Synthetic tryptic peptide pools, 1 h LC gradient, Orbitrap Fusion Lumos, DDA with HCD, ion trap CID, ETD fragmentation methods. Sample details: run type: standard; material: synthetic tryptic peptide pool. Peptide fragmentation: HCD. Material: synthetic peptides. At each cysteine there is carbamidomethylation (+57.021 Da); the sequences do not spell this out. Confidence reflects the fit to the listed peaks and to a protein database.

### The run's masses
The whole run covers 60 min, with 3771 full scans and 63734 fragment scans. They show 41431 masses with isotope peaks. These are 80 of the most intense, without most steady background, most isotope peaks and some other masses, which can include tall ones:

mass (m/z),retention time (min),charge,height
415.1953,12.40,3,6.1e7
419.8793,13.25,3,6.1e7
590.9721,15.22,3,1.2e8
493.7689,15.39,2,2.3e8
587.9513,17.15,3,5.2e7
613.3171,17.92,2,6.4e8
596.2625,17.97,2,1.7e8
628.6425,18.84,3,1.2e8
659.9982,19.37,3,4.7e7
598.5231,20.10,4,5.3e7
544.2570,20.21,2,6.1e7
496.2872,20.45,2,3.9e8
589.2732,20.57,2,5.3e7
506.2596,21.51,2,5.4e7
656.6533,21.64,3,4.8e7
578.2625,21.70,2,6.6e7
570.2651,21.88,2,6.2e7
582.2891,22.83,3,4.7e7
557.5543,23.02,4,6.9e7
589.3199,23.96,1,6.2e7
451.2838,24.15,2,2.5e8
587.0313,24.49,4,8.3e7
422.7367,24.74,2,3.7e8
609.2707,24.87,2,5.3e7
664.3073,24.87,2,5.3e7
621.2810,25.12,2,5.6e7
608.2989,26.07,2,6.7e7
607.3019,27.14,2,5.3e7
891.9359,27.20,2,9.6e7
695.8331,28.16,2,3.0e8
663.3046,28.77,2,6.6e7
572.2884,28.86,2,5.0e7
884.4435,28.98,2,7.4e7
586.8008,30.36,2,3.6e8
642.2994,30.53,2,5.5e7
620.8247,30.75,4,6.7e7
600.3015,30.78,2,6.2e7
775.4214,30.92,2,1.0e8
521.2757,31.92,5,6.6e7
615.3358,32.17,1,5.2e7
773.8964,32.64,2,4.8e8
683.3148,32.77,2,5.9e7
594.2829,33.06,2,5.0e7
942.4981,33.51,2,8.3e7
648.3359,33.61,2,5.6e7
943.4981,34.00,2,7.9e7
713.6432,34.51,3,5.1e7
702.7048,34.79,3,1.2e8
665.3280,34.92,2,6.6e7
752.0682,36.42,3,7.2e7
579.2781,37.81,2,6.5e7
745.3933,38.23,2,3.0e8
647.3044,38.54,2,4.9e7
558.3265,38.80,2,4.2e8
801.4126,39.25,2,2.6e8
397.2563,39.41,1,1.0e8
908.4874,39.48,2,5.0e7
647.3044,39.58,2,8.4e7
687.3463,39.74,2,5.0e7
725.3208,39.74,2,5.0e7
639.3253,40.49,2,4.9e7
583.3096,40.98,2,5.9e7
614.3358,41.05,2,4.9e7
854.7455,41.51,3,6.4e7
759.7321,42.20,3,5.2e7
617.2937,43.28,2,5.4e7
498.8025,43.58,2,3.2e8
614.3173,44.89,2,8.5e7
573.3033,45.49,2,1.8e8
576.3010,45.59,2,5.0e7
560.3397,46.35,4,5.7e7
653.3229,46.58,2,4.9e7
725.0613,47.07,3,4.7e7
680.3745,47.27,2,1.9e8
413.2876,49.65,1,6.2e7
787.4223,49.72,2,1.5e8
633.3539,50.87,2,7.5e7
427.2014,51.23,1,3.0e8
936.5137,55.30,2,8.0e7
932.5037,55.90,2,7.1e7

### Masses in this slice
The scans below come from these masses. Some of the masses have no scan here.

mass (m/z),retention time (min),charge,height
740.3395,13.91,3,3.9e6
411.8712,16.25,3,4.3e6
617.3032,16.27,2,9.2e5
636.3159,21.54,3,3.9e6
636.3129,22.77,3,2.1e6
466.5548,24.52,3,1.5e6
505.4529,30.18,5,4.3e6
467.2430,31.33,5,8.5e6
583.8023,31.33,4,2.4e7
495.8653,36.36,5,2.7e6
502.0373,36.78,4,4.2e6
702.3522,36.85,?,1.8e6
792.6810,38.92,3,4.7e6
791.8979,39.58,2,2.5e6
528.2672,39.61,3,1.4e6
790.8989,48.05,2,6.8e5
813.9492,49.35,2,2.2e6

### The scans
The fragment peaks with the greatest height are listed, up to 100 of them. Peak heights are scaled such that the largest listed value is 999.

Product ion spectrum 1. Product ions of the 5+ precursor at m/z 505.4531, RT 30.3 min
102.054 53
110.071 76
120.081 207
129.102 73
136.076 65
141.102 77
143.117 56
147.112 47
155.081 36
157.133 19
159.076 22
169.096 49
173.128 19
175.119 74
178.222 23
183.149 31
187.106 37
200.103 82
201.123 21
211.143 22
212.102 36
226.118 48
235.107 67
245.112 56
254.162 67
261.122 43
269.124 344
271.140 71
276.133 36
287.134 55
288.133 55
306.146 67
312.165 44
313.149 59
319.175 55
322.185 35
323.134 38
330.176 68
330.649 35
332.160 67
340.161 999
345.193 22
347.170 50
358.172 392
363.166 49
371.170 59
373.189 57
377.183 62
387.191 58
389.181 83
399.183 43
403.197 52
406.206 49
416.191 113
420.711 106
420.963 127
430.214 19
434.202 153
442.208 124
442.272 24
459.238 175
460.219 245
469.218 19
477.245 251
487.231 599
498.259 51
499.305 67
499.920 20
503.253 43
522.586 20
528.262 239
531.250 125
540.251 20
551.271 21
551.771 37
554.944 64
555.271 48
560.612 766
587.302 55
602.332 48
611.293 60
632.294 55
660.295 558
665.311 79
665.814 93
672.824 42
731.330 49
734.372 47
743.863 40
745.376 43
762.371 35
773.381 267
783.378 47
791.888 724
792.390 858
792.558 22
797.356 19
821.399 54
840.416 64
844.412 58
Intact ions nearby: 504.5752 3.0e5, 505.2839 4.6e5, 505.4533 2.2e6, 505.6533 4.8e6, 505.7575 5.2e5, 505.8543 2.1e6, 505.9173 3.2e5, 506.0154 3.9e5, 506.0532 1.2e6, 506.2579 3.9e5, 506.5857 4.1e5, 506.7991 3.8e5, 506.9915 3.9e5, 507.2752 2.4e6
Peaks accounted for: no ion series assigned
Best match: unidentified

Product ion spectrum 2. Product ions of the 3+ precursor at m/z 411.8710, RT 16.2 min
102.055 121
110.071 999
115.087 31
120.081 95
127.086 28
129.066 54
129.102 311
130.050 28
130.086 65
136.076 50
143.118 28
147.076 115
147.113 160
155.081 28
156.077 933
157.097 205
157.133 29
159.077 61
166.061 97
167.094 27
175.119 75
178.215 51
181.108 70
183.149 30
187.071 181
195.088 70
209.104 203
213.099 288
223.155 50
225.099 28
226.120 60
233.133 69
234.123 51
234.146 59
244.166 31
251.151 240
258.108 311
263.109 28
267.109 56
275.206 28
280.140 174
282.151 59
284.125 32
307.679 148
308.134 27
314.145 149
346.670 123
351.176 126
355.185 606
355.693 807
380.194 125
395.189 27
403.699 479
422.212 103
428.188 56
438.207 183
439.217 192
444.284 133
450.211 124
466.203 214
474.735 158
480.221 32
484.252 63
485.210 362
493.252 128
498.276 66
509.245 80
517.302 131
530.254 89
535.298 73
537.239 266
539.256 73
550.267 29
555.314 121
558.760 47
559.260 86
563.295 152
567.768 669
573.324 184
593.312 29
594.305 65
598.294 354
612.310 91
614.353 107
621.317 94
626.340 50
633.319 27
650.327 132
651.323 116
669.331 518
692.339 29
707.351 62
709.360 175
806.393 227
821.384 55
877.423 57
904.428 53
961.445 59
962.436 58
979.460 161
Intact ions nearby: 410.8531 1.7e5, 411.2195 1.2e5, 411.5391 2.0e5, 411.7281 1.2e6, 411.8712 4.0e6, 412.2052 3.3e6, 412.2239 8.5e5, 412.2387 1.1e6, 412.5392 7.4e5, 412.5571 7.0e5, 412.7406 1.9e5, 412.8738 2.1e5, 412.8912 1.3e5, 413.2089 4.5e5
Peaks accounted for: y1 +H = 156.077; y2 +G = 213.099; y3 +T = 314.145; y4 +N = 428.188; y5 +G = 485.210; y6 +L = 598.294; y7 +A = 669.331; y9 +AH = 877.423; y9(2+) = 439.217; y10(2+) +A = 474.735; y11(2+) +E = 539.256; y12(2+) +G = 567.768; b2 +VG = 157.097; y2-18 = 195.088; y7-18 = 651.323; y8-17(2+) = 395.189; y11-18(2+) = 530.254; y12-18(2+) = 558.760; a2 = 129.102; int TG = 159.077; int AH-28 = 181.108; int GE = 187.071; int AH = 209.104; int GEA = 258.108; int AAH = 280.140; int AAHA = 351.176; imm(E) = 102.055; imm(H) = 110.071
Best match: VGEAAHALGNTGH (prob. 99%)

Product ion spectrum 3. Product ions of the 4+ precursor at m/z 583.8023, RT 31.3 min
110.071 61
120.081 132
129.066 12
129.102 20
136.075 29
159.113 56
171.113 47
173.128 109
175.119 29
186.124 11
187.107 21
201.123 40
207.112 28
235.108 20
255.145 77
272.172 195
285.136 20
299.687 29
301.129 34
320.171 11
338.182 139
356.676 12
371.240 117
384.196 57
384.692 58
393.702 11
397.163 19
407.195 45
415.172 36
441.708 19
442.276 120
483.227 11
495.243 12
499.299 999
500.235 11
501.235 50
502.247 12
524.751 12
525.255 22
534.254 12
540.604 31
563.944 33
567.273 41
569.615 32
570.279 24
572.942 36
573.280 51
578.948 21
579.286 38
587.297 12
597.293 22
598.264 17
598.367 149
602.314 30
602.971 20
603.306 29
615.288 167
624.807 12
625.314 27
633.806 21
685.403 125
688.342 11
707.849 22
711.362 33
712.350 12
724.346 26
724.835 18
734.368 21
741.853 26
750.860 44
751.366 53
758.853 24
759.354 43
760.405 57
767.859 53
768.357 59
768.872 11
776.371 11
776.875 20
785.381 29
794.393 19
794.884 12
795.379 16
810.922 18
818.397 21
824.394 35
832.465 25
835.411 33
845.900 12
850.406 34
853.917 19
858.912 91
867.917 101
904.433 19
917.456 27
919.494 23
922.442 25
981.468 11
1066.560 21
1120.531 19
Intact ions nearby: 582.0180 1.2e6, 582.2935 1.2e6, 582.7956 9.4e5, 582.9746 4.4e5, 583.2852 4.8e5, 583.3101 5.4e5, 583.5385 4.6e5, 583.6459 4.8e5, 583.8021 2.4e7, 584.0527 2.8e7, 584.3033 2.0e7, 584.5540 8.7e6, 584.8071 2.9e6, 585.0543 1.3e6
Peaks accounted for: y1 +R = 175.119; y2 +P = 272.172; y3 +V = 371.240; y3(2+) = 186.124; y4 +A = 442.276; y5 +G = 499.299; y6 +V = 598.367; y6(2+) = 299.687; y7 +S = 685.403; y8 +F = 832.465; y9 +S = 919.494; y10 +F = 1066.560; y11(2+) +H = 602.314; y14(2+) +STK = 760.405; y15(2+) +T = 810.922; y19(3+) = 711.362; b2 +TV = 201.123; b3 +H = 338.182; b4 +Y = 501.235; b5 +N = 615.288; b6 +P = 712.350; b6(2+) = 356.676; b7(2+) +T = 407.195; b11(2+) = 633.806; b13(2+) +FS = 750.860; b14(2+) +F = 824.394; b15(2+) +S = 867.917; b15(3+) = 578.948; b16(2+) +V = 917.456; b18(2+) +GA = 981.468; y2-17 = 255.145; b3-18 = 320.171; b4-18 = 483.227; b5-17 = 598.264; b7-18 = 795.379; b8-18(2+) = 441.708; b11-18(2+) = 624.807; b11-17(2+) = 625.314; b13-18(2+) = 741.853; b15-18(2+) = 858.912; a2 = 173.128; a5 = 587.297; p-18(4+) = 579.286; int GA = 129.066; int SV-28 = 159.113; int AV = 171.113; int SV = 187.107; int FS-28 = 207.112; int FS = 235.108; int HF = 285.136; int HY = 301.129; int HYN = 415.172; imm(H) = 110.071; imm(F) = 120.081; imm(Y) = 136.075; b13(2+) iso1 = 751.366
Best match: TVHYNPTSTKHFSFSVGAVPR (prob. 99%)

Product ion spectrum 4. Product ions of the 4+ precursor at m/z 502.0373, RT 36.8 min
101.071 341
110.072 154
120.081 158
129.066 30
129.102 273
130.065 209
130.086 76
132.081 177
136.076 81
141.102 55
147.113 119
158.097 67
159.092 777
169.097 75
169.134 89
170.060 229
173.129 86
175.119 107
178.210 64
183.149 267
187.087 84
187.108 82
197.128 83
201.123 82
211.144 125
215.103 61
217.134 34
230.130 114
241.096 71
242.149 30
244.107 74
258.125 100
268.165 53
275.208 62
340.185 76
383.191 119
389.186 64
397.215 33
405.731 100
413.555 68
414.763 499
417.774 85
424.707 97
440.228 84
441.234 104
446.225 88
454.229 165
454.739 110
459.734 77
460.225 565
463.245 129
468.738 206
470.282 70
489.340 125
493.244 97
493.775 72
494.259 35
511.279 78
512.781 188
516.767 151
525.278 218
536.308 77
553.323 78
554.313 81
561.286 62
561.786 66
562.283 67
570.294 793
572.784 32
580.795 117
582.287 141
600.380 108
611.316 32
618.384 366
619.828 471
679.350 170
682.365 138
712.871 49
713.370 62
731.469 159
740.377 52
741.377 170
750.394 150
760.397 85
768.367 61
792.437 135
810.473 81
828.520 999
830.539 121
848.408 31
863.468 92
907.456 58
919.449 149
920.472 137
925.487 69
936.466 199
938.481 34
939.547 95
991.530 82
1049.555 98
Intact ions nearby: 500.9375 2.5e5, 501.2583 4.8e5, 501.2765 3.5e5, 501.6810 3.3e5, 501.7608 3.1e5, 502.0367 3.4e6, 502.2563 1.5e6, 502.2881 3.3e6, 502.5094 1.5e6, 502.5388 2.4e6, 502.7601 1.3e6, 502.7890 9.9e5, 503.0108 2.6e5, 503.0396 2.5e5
Peaks accounted for: y1 +K = 147.113; y2 +K = 275.208; y4 +TL = 489.340; y5 +E = 618.384; y6 +I = 731.469; y7 +P = 828.520; y7(2+) = 414.763; b2 +WA = 258.125; b10 = 936.466; b10(2+) = 468.738; b11 +L = 1049.555; b11(2+) = 525.278; y1-18 = 129.102; y1-17 = 130.086; y5-18 = 600.380; y8-17 = 939.547; y8-17(2+) = 470.282; b4-18 = 440.228; b10-18(2+) = 459.734; b12-17(2+) = 580.795; b15-17(2+) = 750.394; a2 = 230.130; int GAL = 242.149; int PIE = 340.185; int PIET = 441.234; int PIETL = 554.313; imm(Q) = 101.071; imm(H) = 110.072; imm(W) = 159.092
Best match: WASLVHGGGALQPIETLKK (prob. 99%)

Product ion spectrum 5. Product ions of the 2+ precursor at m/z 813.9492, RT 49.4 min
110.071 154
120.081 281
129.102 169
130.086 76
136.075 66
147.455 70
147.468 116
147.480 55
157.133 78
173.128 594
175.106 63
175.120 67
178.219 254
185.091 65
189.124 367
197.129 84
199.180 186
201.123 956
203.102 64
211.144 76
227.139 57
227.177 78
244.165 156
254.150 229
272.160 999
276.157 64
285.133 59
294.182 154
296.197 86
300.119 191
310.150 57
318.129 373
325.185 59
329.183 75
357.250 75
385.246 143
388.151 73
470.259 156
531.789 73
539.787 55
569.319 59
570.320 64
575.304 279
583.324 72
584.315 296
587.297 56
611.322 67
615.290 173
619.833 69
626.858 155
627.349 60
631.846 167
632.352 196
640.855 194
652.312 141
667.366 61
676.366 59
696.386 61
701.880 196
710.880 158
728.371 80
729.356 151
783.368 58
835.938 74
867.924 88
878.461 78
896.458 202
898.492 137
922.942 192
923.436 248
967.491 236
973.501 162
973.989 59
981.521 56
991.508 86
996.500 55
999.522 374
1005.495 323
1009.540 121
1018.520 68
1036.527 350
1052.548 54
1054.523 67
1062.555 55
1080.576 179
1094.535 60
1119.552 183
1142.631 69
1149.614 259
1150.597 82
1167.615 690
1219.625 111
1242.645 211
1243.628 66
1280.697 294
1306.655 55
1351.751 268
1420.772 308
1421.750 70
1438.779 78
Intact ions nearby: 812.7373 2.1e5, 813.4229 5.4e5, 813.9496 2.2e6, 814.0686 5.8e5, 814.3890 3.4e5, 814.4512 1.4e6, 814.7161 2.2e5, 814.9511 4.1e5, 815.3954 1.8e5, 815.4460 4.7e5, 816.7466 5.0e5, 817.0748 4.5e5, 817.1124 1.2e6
Peaks accounted for: y2 +LG = 189.124; y3 +S = 276.157; y13 = 1242.645; b2 +SL = 201.123; b3 +A = 272.160; b4 +L = 385.246; b9 = 898.492; b10 +T = 999.522; b12 +PA = 1167.615; b12(2+) = 584.315; b13 +L = 1280.697; b13(2+) = 640.855; b14 +A = 1351.751; b14(2+) = 676.366; b15 +S = 1438.779; y4-18 = 329.183; b3-18 = 254.150; b10-18 = 981.521; b11-18(2+) = 539.787; b12-18 = 1149.614; b12-18(2+) = 575.304; b13-18(2+) = 631.846; b14-18(2+) = 667.366; b15-18 = 1420.772; b15-18(2+) = 710.880; a2 = 173.128; a3 = 244.165; a4 = 357.250; int AHT = 310.150; imm(H) = 110.071; imm(F) = 120.081; b13-18(2+) iso1 = 632.352; y13 iso1 = 1243.628
Best match: SLALGTFAHTPALASLG (prob. 99%)

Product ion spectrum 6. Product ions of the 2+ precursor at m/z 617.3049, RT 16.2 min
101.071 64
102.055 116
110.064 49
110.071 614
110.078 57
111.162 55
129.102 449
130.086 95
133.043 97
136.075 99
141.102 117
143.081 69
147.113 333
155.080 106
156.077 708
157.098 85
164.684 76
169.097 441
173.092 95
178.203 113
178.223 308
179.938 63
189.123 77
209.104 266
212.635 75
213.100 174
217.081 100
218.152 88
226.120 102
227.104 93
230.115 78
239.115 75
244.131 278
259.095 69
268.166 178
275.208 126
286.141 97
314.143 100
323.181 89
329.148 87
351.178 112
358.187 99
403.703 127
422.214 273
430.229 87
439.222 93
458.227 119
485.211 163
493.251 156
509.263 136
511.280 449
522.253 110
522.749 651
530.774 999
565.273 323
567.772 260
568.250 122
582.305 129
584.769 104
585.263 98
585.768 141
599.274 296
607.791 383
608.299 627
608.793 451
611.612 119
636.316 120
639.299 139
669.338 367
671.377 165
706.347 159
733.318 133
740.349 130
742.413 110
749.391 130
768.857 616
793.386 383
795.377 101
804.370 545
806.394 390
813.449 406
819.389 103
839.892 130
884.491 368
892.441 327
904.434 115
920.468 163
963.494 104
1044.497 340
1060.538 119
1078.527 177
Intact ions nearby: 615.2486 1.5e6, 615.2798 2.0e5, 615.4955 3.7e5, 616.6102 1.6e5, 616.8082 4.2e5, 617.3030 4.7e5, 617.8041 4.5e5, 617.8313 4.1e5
Same neutral mass as scan 2, at another charge and at about the same time. Shared peaks include scan 2's b2, y1, y2, y3, y5, y7, y9(2+) and y12(2+).
Peaks accounted for: y1 +H = 156.077; y2 +G = 213.100; y3 +T = 314.143; y5 +GN = 485.211; y7 +AL = 669.338; y9(2+) +AH = 439.222; y12(2+) +GEA = 567.772; b2 +VG = 157.098; b3 +E = 286.141; b6 +AAH = 565.273; b7 +A = 636.316; b8 +L = 749.391; b9 +G = 806.394; b9(2+) = 403.703; b10 +N = 920.468; b12 +TG = 1078.527; y9-18(2+) = 430.229; b12-18 = 1060.538; b12-18(2+) = 530.774; a2 = 129.102; p-18(2+) = 608.299; p-17(2+) = 608.793; int GEAA = 329.148; int AAHA = 351.178; imm(E) = 102.055; imm(H) = 110.071
Best match: VGEAAHALGNTGH (prob. 99%)

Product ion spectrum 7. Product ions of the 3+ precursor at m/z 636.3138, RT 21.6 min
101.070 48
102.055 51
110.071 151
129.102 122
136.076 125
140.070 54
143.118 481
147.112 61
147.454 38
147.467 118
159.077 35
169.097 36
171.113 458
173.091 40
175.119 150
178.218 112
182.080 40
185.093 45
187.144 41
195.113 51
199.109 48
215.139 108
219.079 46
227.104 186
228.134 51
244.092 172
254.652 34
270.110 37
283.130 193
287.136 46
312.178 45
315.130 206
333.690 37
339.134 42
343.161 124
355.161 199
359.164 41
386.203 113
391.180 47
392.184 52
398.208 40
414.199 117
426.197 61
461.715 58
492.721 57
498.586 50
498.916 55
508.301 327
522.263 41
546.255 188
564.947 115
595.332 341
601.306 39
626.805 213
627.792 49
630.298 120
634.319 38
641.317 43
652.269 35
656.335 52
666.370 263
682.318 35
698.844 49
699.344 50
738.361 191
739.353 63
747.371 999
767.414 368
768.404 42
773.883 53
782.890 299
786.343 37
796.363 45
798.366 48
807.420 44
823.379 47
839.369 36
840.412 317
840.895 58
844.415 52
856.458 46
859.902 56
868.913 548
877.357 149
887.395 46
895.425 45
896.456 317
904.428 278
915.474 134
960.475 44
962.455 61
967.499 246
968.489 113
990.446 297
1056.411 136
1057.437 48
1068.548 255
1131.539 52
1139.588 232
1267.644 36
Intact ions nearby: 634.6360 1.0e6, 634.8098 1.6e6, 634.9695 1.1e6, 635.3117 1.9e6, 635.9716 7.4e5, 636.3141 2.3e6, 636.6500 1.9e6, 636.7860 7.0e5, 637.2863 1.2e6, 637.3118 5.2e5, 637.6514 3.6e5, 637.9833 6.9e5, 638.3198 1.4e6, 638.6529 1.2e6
Peaks accounted for: y1 +R = 175.119; y2 +H = 312.178; y4 +PV = 508.301; y4(2+) = 254.652; y5 +S = 595.332; y6 +A = 666.370; y6(2+) = 333.690; y7 +T = 767.414; y8 +E = 896.456; y9 +A = 967.499; y10 +T = 1068.548; y11 +A = 1139.588; y12 +Q = 1267.644; y12(2+) = 634.319; y13(2+) +E = 698.844; b3 +AGD = 244.092; b4 +A = 315.130; a2 = 101.070; a4 = 287.136; p-18(3+) = 630.298; imm(E) = 102.055; imm(H) = 110.071; y13(2+) iso1 = 699.344; y9 iso1 = 968.489
Best match: AGDAPVEQATAETASPVHR (prob. 90%); alternatively AGDAVPEQATAETASPVHR (prob. 5%)

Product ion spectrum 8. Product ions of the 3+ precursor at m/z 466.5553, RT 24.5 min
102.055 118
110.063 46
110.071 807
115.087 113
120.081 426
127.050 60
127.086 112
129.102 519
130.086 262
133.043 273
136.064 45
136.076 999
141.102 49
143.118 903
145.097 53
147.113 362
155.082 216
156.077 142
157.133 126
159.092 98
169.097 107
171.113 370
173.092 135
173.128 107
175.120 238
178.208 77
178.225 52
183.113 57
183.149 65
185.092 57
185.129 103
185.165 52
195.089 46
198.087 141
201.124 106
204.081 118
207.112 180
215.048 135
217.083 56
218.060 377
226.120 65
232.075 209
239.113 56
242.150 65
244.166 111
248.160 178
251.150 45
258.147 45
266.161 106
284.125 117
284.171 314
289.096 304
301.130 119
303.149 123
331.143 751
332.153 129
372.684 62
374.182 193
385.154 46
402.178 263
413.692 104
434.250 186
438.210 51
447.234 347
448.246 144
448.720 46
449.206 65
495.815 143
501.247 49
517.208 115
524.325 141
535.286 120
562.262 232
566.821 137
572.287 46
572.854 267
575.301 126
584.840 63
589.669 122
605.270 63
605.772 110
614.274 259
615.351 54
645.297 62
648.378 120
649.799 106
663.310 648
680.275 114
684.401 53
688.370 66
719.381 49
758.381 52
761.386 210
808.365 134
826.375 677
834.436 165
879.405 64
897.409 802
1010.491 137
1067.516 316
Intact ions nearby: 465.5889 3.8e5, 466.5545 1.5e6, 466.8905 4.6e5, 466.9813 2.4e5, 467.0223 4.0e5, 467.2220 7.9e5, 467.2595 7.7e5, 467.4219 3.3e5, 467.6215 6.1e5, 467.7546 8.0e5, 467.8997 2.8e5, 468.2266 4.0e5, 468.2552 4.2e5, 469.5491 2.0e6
Peaks accounted for: y1 +K = 147.113; y2 +H = 284.171; y3 +Y = 447.234; y4 +D = 562.262; y5 +T = 663.310; y5(2+) = 332.153; y6 +Y = 826.375; y6(2+) = 413.692; y7 +A = 897.409; y7(2+) = 449.206; y8 +L = 1010.491; y9 +G = 1067.516; y10(2+) +C = 614.274; y11(2+) +A = 649.799; b2 +VA = 171.113; b3 +C = 331.143; b5 +GL = 501.247; b6 +A = 572.287; y1-18 = 129.102; y1-17 = 130.086; y2-18 = 266.161; y5-18 = 645.297; y6-18 = 808.365; y7-18 = 879.405; y10-18(2+) = 605.270; y10-17(2+) = 605.772; a2 = 143.118; a3 = 303.149; int LA-28 = 157.133; int LA = 185.129; int AC-28 = 204.081; int TD = 217.083; int CG = 218.060; int AC = 232.075; int GLA = 242.150; int ACG = 289.096; int YH = 301.130; int ACGL = 402.178; int TDYH = 517.208; imm(H) = 110.071; imm(C(cam)) = 133.043; imm(Y) = 136.076
Best match: VACGLAYTDYHK (prob. 99%)

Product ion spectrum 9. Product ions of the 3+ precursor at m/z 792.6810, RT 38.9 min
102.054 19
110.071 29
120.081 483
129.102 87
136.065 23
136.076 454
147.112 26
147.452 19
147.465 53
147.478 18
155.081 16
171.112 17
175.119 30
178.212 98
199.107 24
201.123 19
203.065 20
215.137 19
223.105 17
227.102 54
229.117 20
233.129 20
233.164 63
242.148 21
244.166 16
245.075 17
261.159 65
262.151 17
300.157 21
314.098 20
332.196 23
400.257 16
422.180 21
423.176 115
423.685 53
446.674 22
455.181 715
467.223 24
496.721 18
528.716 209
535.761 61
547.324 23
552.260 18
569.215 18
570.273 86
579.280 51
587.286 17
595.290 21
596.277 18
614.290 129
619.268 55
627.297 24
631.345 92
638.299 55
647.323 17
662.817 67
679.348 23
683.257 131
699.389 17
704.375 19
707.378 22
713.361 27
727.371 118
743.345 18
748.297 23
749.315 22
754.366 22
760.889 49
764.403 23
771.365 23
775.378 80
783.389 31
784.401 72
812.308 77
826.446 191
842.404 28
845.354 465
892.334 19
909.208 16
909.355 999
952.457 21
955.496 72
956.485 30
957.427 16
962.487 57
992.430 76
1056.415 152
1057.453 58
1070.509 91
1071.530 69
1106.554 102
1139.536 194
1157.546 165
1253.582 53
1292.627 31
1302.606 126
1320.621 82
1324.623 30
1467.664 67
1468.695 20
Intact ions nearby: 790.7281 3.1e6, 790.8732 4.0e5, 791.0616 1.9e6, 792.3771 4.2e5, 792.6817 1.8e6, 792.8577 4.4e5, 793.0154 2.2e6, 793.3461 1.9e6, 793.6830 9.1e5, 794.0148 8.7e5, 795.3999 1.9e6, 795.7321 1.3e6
Peaks accounted for: y1 +R = 175.119; y2 +S = 262.151; y3 +C = 422.180; y4 +M[Oxidation] = 569.215; y5 +N = 683.257; y6 +E = 812.308; y7 +P = 909.355; y7(2+) = 455.181; y8 +F = 1056.415; y8(2+) = 528.716; b2 +IS = 201.123; b4 +EH = 467.223; b5 +F = 614.290; b6 +L = 727.371; b7 +V = 826.446; b8 +E = 955.496; b9 +D = 1070.509; b9(2+) = 535.761; b10 +S = 1157.546; b10(2+) = 579.280; b11 +Y = 1320.621; b12 +F = 1467.664; y5-64 = 619.268; y6-64 = 748.297; y7-64 = 845.354; y7-17 = 892.334; y7-64(2+) = 423.176; y7-17(2+) = 446.674; y8-64 = 992.430; y8-64(2+) = 496.721; b5-18 = 596.277; b10-18 = 1139.536; b10-18(2+) = 570.273; b11-18 = 1302.606; a6 = 699.389; a11 = 1292.627; int PE-28 = 199.107; int DS = 203.065; int PE = 227.102; int VE = 229.117; int FL-28 = 233.164; int ED = 245.075; int FL = 261.159; imm(E) = 102.054; imm(H) = 110.071; imm(F) = 120.081; imm(Y) = 136.076; y7-64(2+) iso1 = 423.685; b8 iso1 = 956.485; b9 iso1 = 1071.530
Best match: ISEHFLVEDSYFPENM[Oxidation]CSR (prob. 99%)

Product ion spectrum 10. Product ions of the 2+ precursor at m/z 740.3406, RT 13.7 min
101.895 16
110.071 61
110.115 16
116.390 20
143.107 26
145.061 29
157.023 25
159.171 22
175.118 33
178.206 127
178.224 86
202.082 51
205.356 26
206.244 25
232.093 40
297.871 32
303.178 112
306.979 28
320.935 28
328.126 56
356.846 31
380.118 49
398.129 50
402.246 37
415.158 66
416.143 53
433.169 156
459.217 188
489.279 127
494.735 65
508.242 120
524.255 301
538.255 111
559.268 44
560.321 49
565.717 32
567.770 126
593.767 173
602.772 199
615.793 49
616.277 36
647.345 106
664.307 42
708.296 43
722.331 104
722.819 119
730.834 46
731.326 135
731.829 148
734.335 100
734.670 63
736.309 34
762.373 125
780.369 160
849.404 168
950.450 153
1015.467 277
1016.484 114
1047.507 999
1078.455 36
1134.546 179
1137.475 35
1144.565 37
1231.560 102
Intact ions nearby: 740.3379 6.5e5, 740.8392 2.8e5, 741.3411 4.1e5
Peaks accounted for: y1 +R = 175.118; y2 +Q = 303.178; y3 +V = 402.246; y4 +S = 489.279; y5 +A = 560.321; y6 +S = 647.345; y7 +D = 762.373; y8 +S = 849.404; y9 +T = 950.450; y10 +P = 1047.507; y10(2+) = 524.255; y11 +S = 1134.546; y11(2+) = 567.770; b2 +SG = 145.061; b3 +S = 232.093; b5 +NS = 433.169; y11-17(2+) = 559.268; y12-17 = 1231.560; y12-18(2+) = 615.793; y12-17(2+) = 616.277; b4-18 = 328.126; b5-18 = 415.158; b5-17 = 416.143; p-18(2+) = 731.326; p-17(2+) = 731.829; int SN = 202.082
Best match: SGSNSPTSDSASVQR (prob. 99%)

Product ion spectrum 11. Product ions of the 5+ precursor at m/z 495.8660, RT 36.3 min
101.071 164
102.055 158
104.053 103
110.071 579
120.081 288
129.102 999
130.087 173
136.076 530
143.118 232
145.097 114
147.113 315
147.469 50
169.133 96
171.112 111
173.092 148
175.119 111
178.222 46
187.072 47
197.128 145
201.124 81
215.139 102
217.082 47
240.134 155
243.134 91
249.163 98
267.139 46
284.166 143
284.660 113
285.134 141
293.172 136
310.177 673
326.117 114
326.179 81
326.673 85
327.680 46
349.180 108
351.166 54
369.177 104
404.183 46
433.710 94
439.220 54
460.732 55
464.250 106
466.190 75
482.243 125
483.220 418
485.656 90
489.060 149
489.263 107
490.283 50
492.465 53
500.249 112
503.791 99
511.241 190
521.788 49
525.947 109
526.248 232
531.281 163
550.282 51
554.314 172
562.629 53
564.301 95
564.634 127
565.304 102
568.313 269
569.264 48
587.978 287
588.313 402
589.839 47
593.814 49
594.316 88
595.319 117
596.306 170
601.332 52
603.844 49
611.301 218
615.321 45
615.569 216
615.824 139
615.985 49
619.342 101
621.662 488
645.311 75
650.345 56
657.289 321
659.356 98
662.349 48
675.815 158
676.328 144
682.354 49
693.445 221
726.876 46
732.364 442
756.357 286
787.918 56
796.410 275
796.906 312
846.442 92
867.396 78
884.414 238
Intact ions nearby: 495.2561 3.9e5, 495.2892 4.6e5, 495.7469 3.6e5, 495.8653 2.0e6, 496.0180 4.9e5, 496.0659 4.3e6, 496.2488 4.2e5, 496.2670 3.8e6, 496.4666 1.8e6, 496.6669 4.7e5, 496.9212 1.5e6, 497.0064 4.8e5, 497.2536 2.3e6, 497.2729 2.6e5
Peaks accounted for: y1 +K = 147.113; y2 +Y = 310.177; y3 +E = 439.220; y4 +S = 526.248; y5 +M = 657.289; y6 +V = 756.357; y7 +Q = 884.414; y8(2+) +H = 511.241; y10(2+) +SI = 611.301; y11(2+) +E = 675.815; y12(2+) +L = 732.364; y13(2+) +K = 796.410; y14(3+) +V = 564.301; y15(3+) +A = 587.978; y16(3+) +T = 621.662; y17(3+) +L = 659.356; b4 = 500.249; y1-18 = 129.102; y1-17 = 130.087; y7-17 = 867.396; y7-18(2+) = 433.710; b2-17 = 240.134; b2-18(2+) = 120.081; b3-17 = 369.177; b4-18 = 482.243; b4-17 = 483.220; b5-18 = 595.319; b5-17 = 596.306; b6-17(2+) = 349.180; b11-17(2+) = 619.342; b14-17(2+) = 787.918; a1 = 101.071; p-17(5+) = 492.465; int AV-28 = 143.118; int TA-28 = 145.097; int AV = 171.112; int TA = 173.092; int LT-18 = 197.128; int SI = 201.124; int LT = 215.139; int ES = 217.082; int LE = 243.134; imm(E) = 102.055; imm(M) = 104.053; imm(H) = 110.071; imm(Y) = 136.076; y14(3+) iso1 = 564.634; y15(3+) iso1 = 588.313; y11(2+) iso1 = 676.328; y13(2+) iso1 = 796.906
Best match: QKENLTAVKLESIHQVMSEYK (prob. 99%)

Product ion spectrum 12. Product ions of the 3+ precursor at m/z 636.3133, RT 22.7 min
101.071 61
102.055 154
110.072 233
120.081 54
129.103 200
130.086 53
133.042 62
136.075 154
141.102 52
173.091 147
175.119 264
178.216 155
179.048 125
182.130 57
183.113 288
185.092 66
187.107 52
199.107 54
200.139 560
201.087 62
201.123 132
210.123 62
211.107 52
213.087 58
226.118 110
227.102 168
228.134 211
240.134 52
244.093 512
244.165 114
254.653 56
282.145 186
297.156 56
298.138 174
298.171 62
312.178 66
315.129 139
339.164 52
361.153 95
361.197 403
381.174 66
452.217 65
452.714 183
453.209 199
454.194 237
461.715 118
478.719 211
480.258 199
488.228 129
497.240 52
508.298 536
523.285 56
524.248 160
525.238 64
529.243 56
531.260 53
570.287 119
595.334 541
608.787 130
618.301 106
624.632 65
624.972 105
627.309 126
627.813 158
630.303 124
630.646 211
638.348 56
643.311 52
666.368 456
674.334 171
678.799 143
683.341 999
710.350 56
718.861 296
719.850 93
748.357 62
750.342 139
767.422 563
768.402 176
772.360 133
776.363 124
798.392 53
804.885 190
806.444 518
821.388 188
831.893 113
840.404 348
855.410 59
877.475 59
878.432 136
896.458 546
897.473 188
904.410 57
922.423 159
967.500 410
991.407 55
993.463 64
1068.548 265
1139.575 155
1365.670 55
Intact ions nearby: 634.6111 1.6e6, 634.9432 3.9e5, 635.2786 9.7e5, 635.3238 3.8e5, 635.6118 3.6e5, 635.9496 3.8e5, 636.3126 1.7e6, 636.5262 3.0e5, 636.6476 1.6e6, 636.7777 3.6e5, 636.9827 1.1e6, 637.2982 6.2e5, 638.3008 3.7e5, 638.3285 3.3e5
The same precursor as scan 7. Shared peaks include that scan's y4(2+), y5, y6, y7, y8, y9, y10 and y11.
Peaks accounted for: y1 +R = 175.119; y2 +H = 312.178; y4 +PV = 508.298; y4(2+) = 254.653; y5 +S = 595.334; y5(2+) = 298.171; y6 +A = 666.368; y7 +T = 767.422; y8 +E = 896.458; y9 +A = 967.500; y10 +T = 1068.548; y11 +A = 1139.575; y11(2+) = 570.287; b3 +AGD = 244.093; b4 +A = 315.129; y8-18 = 878.432; b8-18 = 750.342; b9-18 = 821.388; b10-18 = 922.423; b11-18 = 993.463; a2 = 101.071; p-18(3+) = 630.303; p-17(3+) = 630.646; imm(E) = 102.055; imm(H) = 110.072; y8 iso1 = 897.473
Best match: AGDAPVEQATAETASPVHR (prob. 99%)

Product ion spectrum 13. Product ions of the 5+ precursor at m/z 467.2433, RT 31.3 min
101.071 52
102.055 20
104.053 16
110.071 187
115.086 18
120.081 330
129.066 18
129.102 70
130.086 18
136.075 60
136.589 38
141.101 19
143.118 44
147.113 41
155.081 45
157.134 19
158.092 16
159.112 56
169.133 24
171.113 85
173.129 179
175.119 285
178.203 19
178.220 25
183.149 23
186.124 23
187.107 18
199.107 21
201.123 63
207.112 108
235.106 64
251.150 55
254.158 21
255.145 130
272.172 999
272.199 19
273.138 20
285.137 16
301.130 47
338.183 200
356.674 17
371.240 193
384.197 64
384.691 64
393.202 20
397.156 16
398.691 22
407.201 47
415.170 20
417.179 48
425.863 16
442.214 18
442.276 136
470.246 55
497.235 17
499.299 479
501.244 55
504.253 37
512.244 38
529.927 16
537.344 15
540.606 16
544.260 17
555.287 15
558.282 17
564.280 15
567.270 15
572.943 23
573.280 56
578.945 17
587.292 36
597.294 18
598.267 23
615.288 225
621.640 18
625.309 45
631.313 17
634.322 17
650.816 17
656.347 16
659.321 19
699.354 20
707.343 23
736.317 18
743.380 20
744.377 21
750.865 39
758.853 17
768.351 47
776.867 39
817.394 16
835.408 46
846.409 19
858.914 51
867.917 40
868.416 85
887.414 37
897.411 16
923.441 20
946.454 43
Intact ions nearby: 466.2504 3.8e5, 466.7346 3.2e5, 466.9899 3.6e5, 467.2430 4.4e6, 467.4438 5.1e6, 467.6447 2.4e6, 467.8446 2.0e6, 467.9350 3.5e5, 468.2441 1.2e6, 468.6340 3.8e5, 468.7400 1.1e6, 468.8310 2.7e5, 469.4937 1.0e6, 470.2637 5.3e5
The same neutral mass as scan 3, at another charge and at about the same time. Recurring here: that scan's b15(2+), b15(3+), y1, y2, y3, y3(2+), y4 and y5.
Peaks accounted for: y1 +R = 175.119; y2 +P = 272.172; y2(2+) = 136.589; y3 +V = 371.240; y3(2+) = 186.124; y4 +A = 442.276; y5 +G = 499.299; y20(3+) = 744.377; b2 +TV = 201.123; b3 +H = 338.183; b4 +Y = 501.244; b5 +N = 615.288; b6(2+) +P = 356.674; b7(2+) +T = 407.201; b12(2+) = 707.343; b13(2+) +S = 750.865; b15(2+) +FS = 867.917; b15(3+) = 578.945; y1-17 = 158.092; y2-18 = 254.158; y2-17 = 255.145; b5-17 = 598.267; b15-18(2+) = 858.914; a2 = 173.129; a5 = 587.292; int GA-28 = 101.071; int GA = 129.066; int AV-28 = 143.118; int SV-28 = 159.112; int AV = 171.113; int SV = 187.107; int PT = 199.107; int FS-28 = 207.112; int FS = 235.106; int HY-28 = 273.138; int HF = 285.137; int HY = 301.130; int HYN = 415.170; imm(H) = 110.071; imm(F) = 120.081; imm(Y) = 136.075
Best match: TVHYNPTSTKHFSFSVGAVPR (prob. 99%)

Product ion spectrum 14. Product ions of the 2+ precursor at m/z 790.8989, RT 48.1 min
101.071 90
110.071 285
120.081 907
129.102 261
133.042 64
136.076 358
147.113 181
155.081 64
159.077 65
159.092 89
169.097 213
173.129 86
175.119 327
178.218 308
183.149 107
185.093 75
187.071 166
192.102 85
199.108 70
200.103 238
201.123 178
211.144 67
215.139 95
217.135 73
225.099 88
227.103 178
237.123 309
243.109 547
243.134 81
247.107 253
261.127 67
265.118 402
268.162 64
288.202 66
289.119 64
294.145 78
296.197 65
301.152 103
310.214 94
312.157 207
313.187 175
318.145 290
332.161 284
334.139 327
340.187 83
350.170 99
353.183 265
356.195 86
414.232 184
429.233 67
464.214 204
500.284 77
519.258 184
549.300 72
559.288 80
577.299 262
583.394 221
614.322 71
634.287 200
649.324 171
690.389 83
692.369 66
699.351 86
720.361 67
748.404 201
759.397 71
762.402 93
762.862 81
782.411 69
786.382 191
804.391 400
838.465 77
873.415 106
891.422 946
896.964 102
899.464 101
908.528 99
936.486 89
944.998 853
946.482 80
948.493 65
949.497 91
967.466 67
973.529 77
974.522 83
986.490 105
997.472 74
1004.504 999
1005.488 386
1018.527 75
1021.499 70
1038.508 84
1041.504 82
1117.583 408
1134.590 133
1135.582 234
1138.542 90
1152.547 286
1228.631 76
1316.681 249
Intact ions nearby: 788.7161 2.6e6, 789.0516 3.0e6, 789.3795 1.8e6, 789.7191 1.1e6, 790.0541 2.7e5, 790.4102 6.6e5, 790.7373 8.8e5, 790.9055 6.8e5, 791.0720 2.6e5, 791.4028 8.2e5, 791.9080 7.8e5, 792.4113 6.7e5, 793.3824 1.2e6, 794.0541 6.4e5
Peaks accounted for: y2 +HS = 243.109; y3 +L = 356.195; y4 +Y = 519.258; y5 +D = 634.287; y7 +GL = 804.391; y8 +S = 891.422; y9 +L = 1004.504; y10 +L = 1117.583; y12 +AQ = 1316.681; b2 +YT = 265.118; b4 +AQ = 464.214; b5 +L = 577.299; b6 +L = 690.389; y2-18 = 225.099; y7-18 = 786.382; y8-18 = 873.415; y9-18 = 986.490; y11-17 = 1228.631; y11-18(2+) = 614.322; b2-18 = 247.107; b3-18 = 318.145; b7-18 = 759.397; a2 = 237.123; a5 = 549.300; int LS-28 = 173.129; int AQ = 200.103; int LS = 201.123; int TAQ = 301.152; int AQL = 313.187; int TAQL = 414.232; imm(Q) = 101.071; imm(H) = 110.071; imm(Y) = 136.076
Best match: YTAQLLSGLDYLHS (prob. 99%)

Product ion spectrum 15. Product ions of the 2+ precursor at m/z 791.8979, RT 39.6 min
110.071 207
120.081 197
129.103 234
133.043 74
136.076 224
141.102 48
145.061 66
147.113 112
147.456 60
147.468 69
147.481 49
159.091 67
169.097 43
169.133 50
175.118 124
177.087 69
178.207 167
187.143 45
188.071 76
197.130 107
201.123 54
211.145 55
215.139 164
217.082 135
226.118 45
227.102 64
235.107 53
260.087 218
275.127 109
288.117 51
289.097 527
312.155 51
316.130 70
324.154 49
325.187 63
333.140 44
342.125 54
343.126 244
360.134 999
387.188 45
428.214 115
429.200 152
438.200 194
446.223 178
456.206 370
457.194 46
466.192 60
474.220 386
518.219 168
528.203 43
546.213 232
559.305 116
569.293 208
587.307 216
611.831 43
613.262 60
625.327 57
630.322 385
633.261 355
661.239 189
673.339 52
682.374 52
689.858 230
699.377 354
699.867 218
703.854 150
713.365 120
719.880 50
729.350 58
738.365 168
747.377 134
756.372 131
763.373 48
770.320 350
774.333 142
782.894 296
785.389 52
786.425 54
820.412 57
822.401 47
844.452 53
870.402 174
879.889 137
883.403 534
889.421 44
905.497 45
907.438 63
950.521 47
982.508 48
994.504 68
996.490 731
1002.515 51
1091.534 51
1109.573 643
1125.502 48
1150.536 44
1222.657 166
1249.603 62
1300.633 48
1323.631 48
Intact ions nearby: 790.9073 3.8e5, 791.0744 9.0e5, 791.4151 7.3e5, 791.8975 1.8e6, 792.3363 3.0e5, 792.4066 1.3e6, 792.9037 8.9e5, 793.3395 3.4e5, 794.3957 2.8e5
Peaks accounted for: y2 +SA = 177.087; y3 +F = 324.154; y6 +HGD = 633.261; y7 +H = 770.320; y8 +L = 883.403; y9 +L = 996.490; y10 +L = 1109.573; y11 +L = 1222.657; y11(2+) = 611.831; b2 +SG = 145.061; b3 +D = 260.087; b5 +TL = 474.220; b6 +L = 587.307; b9 +LLH = 950.521; b12(2+) +HGD = 630.322; b13(2+) +F = 703.854; b14(2+) +S = 747.377; b4-18 = 343.126; b5-18 = 456.206; b6-18 = 569.293; b7-18 = 682.374; b14-18(2+) = 738.365; a5 = 446.223; a6 = 559.305; p-18(2+) = 782.894; int TL-28 = 187.143; int TL-18 = 197.130; int TL = 215.139; int DT = 217.082; int FS = 235.107; int HH = 275.127; int GDTL = 387.188; imm(H) = 110.071; imm(F) = 120.081
Best match: SGDTLLLLHHGDFSA (prob. 99%)

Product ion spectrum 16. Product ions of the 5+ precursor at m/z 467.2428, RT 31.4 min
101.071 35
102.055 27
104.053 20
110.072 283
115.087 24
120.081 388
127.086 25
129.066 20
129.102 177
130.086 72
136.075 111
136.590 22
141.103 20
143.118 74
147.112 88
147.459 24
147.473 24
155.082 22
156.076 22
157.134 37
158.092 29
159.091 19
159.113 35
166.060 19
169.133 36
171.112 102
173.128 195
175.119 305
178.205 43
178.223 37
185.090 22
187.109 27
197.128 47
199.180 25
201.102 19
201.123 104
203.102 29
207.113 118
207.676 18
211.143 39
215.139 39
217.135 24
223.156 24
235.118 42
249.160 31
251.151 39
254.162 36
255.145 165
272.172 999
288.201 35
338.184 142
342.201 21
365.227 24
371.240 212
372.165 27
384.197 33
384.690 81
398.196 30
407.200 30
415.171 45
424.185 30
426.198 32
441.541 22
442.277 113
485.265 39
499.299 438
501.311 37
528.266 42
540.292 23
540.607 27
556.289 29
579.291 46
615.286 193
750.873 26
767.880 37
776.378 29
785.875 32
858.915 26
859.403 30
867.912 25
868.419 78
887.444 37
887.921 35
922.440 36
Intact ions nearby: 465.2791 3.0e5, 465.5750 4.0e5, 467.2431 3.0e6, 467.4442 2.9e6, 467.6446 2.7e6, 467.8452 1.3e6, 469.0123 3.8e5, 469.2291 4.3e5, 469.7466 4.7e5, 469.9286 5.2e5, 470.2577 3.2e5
The same neutral mass as scan 3, in a different charge state and at about the same time. Shared peaks include that scan's b5, b7(2+), b15(2+), y1, y2, y3, y4 and y5.
Peaks accounted for: y1 +R = 175.119; y2 +P = 272.172; y2(2+) = 136.590; y3 +V = 371.240; y4 +A = 442.277; y5 +G = 499.299; b2 +TV = 201.123; b3 +H = 338.184; b5 +YN = 615.286; b7(2+) +PT = 407.200; b15(2+) = 867.912; y1-17 = 158.092; y2-18 = 254.162; y2-17 = 255.145; b7-18(2+) = 398.196; b15-18(2+) = 858.915; b15-17(2+) = 859.403; a2 = 173.128; int GA-28 = 101.071; int GA = 129.066; int AV-28 = 143.118; int SV-28 = 159.113; int VP-28 = 169.133; int AV = 171.112; int SV = 187.109; int VP = 197.128; int HFS = 372.165; int HYN = 415.171; imm(H) = 110.072; imm(F) = 120.081; imm(Y) = 136.075
Best match: TVHYNPTSTKHFSFSVGAVPR (prob. 99%)

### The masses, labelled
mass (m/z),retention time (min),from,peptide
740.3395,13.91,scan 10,SGSNSPTSDSASVQR
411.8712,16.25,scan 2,VGEAAHALGNTGH
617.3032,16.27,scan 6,VGEAAHALGNTGH
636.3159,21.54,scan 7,AGDAPVEQATAETASPVHR
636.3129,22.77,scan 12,AGDAPVEQATAETASPVHR
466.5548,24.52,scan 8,VACGLAYTDYHK
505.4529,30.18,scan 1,not assigned
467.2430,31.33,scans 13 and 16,TVHYNPTSTKHFSFSVGAVPR
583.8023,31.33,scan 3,TVHYNPTSTKHFSFSVGAVPR
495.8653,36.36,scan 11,QKENLTAVKLESIHQVMSEYK
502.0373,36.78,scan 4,WASLVHGGGALQPIETLKK
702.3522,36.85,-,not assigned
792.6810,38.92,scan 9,ISEHFLVEDSYFPENM[Oxidation]CSR
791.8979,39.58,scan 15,SGDTLLLLHHGDFSA
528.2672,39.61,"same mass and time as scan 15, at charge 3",SGDTLLLLHHGDFSA
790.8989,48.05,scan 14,YTAQLLSGLDYLHS
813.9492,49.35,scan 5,SLALGTFAHTPALASLG